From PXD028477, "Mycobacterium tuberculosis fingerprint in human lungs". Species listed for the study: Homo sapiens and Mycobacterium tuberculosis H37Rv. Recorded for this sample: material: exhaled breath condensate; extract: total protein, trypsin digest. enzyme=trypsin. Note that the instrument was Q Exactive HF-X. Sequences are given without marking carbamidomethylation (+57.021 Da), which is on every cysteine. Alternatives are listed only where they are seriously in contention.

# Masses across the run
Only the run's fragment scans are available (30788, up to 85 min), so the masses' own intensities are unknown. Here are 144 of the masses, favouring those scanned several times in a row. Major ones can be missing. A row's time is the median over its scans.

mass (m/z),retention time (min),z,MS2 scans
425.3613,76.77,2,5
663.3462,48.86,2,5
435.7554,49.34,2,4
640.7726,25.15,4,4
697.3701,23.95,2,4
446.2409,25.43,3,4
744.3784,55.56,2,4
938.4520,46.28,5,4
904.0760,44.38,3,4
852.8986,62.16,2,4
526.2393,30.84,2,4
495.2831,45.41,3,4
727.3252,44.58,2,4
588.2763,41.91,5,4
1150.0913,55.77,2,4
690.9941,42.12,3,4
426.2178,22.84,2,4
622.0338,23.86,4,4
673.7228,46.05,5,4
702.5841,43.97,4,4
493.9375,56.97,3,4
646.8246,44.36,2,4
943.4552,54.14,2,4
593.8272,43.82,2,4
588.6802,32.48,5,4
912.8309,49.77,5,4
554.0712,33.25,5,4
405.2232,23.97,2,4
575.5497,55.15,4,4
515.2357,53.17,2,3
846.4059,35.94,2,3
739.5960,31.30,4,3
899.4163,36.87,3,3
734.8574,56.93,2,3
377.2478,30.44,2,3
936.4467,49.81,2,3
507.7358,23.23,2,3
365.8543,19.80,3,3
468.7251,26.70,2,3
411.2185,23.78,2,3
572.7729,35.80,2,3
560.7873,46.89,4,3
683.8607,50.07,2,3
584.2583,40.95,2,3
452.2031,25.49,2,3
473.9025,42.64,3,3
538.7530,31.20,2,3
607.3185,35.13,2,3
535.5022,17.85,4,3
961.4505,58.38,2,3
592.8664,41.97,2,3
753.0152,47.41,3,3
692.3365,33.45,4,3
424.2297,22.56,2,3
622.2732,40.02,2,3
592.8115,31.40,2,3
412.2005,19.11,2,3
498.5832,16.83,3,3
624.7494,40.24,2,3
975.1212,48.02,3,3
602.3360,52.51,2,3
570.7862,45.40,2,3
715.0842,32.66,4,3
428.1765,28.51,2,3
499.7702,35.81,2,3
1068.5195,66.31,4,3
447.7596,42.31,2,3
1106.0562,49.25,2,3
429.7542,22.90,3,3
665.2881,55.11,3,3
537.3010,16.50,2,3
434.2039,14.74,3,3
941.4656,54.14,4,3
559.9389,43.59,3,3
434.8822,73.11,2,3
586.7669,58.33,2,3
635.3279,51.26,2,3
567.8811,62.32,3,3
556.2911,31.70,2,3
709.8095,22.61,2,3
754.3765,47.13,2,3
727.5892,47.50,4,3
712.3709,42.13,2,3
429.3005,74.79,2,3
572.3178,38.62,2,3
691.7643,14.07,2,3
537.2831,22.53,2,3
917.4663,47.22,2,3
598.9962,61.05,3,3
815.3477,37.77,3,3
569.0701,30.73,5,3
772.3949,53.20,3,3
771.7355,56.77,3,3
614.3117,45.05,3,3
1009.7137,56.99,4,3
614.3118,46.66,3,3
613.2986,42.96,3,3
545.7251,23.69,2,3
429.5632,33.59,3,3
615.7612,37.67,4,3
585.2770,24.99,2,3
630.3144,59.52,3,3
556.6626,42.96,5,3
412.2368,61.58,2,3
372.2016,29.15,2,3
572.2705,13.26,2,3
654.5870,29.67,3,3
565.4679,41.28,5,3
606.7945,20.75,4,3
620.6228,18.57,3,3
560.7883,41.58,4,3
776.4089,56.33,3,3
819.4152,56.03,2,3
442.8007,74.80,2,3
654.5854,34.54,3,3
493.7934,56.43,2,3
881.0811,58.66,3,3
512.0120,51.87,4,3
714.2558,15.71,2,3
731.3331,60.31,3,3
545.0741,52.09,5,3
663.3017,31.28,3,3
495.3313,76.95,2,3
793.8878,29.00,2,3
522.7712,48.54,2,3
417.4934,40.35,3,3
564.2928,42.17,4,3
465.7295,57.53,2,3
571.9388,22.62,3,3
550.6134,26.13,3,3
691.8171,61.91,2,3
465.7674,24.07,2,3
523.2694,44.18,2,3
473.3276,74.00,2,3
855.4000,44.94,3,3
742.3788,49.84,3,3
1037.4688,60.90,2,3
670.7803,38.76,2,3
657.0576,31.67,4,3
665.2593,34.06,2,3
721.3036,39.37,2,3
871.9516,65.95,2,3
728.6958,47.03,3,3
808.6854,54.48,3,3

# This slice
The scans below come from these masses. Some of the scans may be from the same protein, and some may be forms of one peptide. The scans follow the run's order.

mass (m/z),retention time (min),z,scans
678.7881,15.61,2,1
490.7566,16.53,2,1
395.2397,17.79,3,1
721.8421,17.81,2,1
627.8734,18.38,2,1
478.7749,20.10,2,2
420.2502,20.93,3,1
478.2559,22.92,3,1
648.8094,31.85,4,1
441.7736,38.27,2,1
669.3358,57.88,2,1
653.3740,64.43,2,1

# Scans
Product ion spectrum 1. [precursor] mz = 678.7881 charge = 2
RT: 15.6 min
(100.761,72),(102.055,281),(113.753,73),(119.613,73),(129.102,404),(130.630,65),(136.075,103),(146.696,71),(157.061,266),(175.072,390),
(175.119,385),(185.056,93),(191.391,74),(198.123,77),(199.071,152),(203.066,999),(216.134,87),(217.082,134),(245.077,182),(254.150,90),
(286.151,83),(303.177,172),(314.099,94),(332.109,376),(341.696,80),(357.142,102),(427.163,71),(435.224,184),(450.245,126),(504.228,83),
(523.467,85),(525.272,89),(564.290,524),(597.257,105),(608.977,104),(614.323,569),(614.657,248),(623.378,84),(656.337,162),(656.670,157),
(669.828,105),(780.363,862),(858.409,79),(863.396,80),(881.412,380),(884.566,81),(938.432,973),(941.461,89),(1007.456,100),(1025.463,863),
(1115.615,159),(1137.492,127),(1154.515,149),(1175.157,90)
Proposed peptide: SDESGTTDNFQR [near certain]
Source protein: Phosphate-binding protein PstS 3 (pstS3, P9WGT7, Mycobacterium tuberculosis)
Fragment assignments:
102.055,Imm-E
175.072,a2
175.119,y1
185.056,b2-H2O
199.071,int. ES-H2O
203.066,b2
217.082,int. ES
245.077,int. DE
286.151,y2-NH3
303.177,y2
314.099,b3-H2O
332.109,b3
450.245,y3
504.228,y9-H2O++
564.290,y4
780.363,y6
863.396,y7-H2O
881.412,y7
938.432,y8
1007.456,y9-H2O
1025.463,y9
1154.515,y10

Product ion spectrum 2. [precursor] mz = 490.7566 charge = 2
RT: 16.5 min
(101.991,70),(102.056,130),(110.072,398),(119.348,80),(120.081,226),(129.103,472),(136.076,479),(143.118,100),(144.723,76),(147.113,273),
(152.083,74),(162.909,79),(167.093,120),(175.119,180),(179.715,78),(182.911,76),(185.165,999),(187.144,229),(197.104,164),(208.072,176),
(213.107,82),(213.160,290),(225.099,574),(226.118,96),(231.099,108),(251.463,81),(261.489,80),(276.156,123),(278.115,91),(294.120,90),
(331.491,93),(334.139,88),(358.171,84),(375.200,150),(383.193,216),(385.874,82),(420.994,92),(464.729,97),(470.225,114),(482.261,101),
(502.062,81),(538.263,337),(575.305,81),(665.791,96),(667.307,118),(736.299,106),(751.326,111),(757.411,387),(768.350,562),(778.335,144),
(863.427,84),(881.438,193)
Proposed peptide: VLTEYNNK [near certain]
Source protein: ESX-1 secretion-associated protein EspB (espB, P9WJD9, Mycobacterium tuberculosis)
Fragment assignments:
102.056,Imm-E
129.103,y1-H2O
136.076,Imm-Y
147.113,y1
185.165,a2
213.160,b2
358.171,y3-NH3
375.200,y3
538.263,y4
667.307,y5
751.326,y6-NH3
768.350,y6
863.427,y7-H2O
881.438,y7

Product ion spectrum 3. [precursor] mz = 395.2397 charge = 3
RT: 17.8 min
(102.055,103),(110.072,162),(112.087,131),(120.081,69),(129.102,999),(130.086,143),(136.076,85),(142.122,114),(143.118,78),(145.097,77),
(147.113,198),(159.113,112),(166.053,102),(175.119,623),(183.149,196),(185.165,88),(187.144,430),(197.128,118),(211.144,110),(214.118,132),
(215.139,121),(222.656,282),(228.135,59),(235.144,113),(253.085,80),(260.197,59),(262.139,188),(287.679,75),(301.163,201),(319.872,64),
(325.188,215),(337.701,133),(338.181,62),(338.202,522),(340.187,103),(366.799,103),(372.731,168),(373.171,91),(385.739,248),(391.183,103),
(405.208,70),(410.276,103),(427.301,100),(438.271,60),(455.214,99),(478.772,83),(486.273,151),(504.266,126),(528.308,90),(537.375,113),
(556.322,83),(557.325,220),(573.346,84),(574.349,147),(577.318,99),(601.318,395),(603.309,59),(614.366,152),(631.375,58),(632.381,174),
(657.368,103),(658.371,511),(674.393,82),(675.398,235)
Proposed peptide: KVNIKPLEDK [near certain]
Source protein: Co-chaperonin GroES (groES, P9WPE5, Mycobacterium tuberculosis)
Fragment assignments:
102.055,Imm-E
129.102,y1-H2O
130.086,y1-NH3
147.113,y1
211.144,b2-NH3
262.139,y2
301.163,y5++
325.188,b3-NH3
373.171,y3-H2O
391.183,y3
438.271,b4-NH3
478.772,y8++
504.266,y4
528.308,y9++
601.318,y5

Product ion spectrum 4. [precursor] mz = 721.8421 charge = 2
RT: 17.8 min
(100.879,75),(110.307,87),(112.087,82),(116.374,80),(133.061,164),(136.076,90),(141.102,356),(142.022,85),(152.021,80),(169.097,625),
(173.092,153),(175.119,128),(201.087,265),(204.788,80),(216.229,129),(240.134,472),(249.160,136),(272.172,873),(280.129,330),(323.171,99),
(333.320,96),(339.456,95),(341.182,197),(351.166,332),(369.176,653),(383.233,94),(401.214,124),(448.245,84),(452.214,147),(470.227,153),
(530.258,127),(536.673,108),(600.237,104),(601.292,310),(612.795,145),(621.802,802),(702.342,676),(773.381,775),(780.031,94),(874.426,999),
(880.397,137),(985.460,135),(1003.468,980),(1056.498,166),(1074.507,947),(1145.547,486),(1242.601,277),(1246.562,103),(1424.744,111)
Proposed peptide: EAPAAETATAEEPR [near certain]
Source protein: Lipid uptake coordinator A (lucA, O69690, Mycobacterium tuberculosis)
Fragment assignments:
112.087,Imm-R-NH3
141.102,int. AP-CO
169.097,int. AP
173.092,a2
175.119,y1
201.087,b2
240.134,int. APA
272.172,y2
280.129,b3-H2O
341.182,a4
351.166,b4-H2O
369.176,b4
401.214,y3
470.227,int. PAAET
530.258,y4
601.292,y5
612.795,y12-H2O++
621.802,y12++
702.342,y6
773.381,y7
874.426,y8
985.460,y9-H2O
1003.468,y9
1056.498,y10-H2O
1074.507,y10
1145.547,y11
1242.601,y12

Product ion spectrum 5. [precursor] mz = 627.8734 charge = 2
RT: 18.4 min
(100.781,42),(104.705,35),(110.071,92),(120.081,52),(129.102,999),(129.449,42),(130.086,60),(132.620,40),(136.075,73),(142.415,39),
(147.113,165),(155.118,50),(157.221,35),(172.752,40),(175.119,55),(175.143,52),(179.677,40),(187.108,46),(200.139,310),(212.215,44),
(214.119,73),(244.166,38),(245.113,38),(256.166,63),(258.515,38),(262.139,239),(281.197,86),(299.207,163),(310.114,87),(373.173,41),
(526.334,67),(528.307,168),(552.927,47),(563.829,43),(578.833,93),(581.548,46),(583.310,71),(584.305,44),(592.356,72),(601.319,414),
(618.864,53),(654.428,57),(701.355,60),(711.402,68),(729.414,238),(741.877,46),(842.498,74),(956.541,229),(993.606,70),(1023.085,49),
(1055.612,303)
Relative to scan 3, this peptide measures about 71.03 Da heavier. Recurring here: that scan's y1, y2, y5 and y9++.
Proposed peptide: AKVNIKPLEDK [near certain]
Source protein: Co-chaperonin GroES (groES, P9WPE5, Mycobacterium tuberculosis)
Fragment assignments:
129.102,y1-H2O
130.086,y1-NH3
147.113,y1
200.139,b2
214.119,int. VN
245.113,y2-NH3
262.139,y2
281.197,b3-H2O
299.207,b3
373.173,y3-H2O
526.334,b5
528.307,y9++
583.310,y5-H2O
592.356,y10++
601.319,y5
618.864,p-H2O++
654.428,b6
711.402,y6-H2O
729.414,y6
842.498,y7
956.541,y8
993.606,b9
1055.612,y9

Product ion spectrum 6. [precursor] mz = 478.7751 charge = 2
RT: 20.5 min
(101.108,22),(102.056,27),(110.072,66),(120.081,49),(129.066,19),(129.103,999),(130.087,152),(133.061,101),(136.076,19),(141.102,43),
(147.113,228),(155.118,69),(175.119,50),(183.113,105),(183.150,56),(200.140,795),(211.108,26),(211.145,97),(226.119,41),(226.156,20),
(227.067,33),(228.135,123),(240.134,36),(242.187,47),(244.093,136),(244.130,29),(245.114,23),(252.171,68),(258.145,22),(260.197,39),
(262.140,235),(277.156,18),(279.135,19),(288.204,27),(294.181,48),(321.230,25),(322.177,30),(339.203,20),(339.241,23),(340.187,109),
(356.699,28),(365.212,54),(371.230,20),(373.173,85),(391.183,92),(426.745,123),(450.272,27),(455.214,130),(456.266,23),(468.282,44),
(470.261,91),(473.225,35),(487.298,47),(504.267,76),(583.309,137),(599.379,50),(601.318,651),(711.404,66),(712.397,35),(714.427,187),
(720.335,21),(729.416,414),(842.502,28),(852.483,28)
Against scan 3, the neutral mass is about 227.16 Da lighter. Shared peaks include scan 3's y1, y2, y3, y4 and y5.
Proposed peptide: NIKPLEDK [near certain]
Source protein: Co-chaperonin GroES (groES, P9WPE5, Mycobacterium tuberculosis)
Fragment assignments:
101.108,Imm-K
102.056,Imm-E
129.103,y1-H2O
130.087,y1-NH3
147.113,y1
183.150,int. PL-CO
200.140,a2
211.108,b2-NH3
211.145,int. PL
226.156,int. KP
228.135,b2
242.187,int. IK
244.130,y2-H2O
245.114,y2-NH3
262.140,y2
322.177,int. PLE-H2O
339.203,b3-NH3
339.241,int. IKP
340.187,int. PLE
356.699,y6-NH3++
365.212,y6++
373.173,y3-H2O
391.183,y3
455.214,int. PLED
468.282,int. KPLE
470.261,p-NH3++
504.267,y4
583.309,y5-H2O
601.318,y5
711.404,y6-H2O
729.416,y6
842.502,y7

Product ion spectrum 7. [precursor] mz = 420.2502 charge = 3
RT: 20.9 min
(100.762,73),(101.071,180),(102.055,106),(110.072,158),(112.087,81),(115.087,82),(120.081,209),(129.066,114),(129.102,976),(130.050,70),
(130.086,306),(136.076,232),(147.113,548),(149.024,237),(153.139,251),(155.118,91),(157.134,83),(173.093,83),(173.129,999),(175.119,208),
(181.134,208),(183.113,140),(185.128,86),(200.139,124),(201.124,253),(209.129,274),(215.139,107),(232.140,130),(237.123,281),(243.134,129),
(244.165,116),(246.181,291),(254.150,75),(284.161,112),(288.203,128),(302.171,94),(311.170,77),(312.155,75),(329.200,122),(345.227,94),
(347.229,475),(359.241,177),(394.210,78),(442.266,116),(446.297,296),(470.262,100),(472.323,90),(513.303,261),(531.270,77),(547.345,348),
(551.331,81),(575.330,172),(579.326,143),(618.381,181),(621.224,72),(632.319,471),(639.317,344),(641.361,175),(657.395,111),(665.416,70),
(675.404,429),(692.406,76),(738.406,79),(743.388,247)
Proposed peptide: AKLEAAGATVTVK [near certain]
Source protein: Large ribosomal subunit protein bL12 (rplL, P9WHE3, Mycobacterium tuberculosis)
Fragment assignments:
102.055,Imm-E
129.102,y1-H2O
130.086,y1-NH3
147.113,y1
183.113,b2-NH3
200.139,b2
215.139,y4-NH3++
246.181,y2
284.161,b6-NH3++
302.171,int. TVT
329.200,y7-H2O++
347.229,y3
442.266,b4
446.297,y4
513.303,b5
547.345,y5
618.381,y6
641.361,b7
657.395,y7-H2O
675.404,y7

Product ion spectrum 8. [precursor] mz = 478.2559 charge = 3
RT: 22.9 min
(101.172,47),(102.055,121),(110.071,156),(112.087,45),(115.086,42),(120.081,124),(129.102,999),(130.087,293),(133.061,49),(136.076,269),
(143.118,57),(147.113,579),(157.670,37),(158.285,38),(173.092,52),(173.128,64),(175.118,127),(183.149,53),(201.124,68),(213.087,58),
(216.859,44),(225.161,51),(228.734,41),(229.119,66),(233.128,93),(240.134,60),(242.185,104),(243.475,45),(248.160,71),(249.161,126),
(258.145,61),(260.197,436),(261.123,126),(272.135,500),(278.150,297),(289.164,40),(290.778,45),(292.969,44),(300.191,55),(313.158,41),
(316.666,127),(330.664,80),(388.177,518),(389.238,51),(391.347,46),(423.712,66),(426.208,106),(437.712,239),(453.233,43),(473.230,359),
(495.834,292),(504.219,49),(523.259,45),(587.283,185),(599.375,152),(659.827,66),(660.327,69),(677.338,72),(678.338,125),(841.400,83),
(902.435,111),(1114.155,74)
Proposed peptide: RDPGPHDVAIDIK [near certain]
Source protein: NADP-dependent alcohol dehydrogenase C (adhC, P9WQC5, Mycobacterium tuberculosis)
Fragment assignments:
110.071,Imm-H
112.087,Imm-R-NH3
129.102,y1-H2O
130.087,y1-NH3
147.113,y1
201.124,int. ID-CO
213.087,int. DP
229.119,int. ID
242.185,y2-H2O
260.197,y2
272.135,b2
330.664,b6++
388.177,b7++
426.208,b4
437.712,b8++
473.230,b9++
504.219,int. PGPHD
523.259,b5
587.283,b11++
660.327,b6

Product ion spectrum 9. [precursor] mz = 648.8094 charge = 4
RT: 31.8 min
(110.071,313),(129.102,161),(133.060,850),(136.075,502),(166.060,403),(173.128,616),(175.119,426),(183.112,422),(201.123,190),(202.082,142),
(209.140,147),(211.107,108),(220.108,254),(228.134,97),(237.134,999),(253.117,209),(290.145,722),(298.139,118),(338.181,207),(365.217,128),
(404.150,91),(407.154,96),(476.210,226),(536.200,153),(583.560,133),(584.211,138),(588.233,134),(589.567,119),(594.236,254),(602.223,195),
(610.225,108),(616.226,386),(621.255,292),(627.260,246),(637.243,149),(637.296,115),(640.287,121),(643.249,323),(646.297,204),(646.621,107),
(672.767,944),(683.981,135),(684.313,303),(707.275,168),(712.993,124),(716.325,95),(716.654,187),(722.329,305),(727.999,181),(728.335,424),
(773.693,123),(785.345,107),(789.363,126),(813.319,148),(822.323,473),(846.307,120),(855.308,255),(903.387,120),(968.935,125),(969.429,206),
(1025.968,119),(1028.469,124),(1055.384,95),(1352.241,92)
Proposed peptide: unknown

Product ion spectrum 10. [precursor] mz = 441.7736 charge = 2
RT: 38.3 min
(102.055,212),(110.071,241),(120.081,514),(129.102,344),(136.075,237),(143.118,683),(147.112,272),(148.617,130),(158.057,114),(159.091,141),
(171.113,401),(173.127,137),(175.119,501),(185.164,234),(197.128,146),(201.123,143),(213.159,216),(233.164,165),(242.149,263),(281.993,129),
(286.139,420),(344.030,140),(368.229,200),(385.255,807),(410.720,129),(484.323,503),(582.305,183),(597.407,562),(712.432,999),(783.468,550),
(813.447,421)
Proposed peptide: VADLVPIR [near certain]
Source protein: Conserved protein (Rv3311, O53362, Mycobacterium tuberculosis)
Fragment assignments:
143.118,a2
171.113,b2
175.119,y1
185.164,int. LV-CO
197.128,int. VP
213.159,int. LV
286.139,b3
368.229,y3-NH3
385.255,y3
484.323,y4
597.407,y5
712.432,y6
783.468,y7

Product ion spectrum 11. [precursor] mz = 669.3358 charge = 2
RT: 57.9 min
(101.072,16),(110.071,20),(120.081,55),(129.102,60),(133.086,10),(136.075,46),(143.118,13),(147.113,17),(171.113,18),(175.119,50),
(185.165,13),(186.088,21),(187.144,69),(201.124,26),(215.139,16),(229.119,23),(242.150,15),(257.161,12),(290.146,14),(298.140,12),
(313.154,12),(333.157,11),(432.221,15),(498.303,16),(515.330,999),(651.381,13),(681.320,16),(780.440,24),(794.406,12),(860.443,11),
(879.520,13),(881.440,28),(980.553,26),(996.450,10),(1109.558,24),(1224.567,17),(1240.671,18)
Proposed peptide: IDLDSLYLDDR [near certain]
Source protein: Probable cysteine desulfurase (csd, P9WQ69, Mycobacterium tuberculosis)
Fragment assignments:
136.075,Imm-Y
175.119,y1
201.124,a2
229.119,b2
290.146,y2
432.221,y7-H2O++
681.320,y5
794.406,y6
881.440,y7
996.450,y8
1109.558,y9
1224.567,y10

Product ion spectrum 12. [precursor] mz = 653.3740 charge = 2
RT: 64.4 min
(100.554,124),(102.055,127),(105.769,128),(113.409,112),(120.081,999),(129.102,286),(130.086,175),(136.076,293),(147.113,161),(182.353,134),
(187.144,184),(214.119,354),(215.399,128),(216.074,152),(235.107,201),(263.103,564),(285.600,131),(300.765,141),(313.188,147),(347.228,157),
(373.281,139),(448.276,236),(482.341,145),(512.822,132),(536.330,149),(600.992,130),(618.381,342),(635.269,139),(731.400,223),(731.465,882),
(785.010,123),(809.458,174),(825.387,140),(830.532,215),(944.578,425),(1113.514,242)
Proposed peptide: FDVNVIGLTLSK [near certain]
Source protein: Hydroxymycolate synthase MmaA4 (mmaA4, Q79FX8, Mycobacterium tuberculosis)
Fragment assignments:
120.081,Imm-F
129.102,y1-H2O
130.086,y1-NH3
147.113,y1
214.119,int. VN
235.107,a2
263.103,b2
313.188,int. VNV
347.228,y3
448.276,y4
618.381,y6
731.465,y7
830.532,y8
944.578,y9

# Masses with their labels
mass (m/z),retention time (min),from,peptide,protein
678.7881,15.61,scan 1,SDESGTTDNFQR,pstS3
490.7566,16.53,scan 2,VLTEYNNK,espB
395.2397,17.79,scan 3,KVNIKPLEDK,groES
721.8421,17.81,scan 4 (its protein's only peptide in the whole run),EAPAAETATAEEPR,lucA (rests on one peptide)
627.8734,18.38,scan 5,AKVNIKPLEDK,groES
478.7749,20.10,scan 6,NIKPLEDK,groES
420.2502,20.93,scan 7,AKLEAAGATVTVK,rplL
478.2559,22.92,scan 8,RDPGPHDVAIDIK,adhC
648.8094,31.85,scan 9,unlabelled,-
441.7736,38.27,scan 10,VADLVPIR,Conserved protein (O53362)
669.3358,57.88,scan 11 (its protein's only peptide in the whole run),IDLDSLYLDDR,csd (rests on one peptide)
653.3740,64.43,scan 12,FDVNVIGLTLSK,mmaA4

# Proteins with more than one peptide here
- Scans 3, 5 and 6: 3 peptides of Co-chaperonin GroES (groES, P9WPE5, Mycobacterium tuberculosis). These scans cover residues 2-12 of its 100 residues.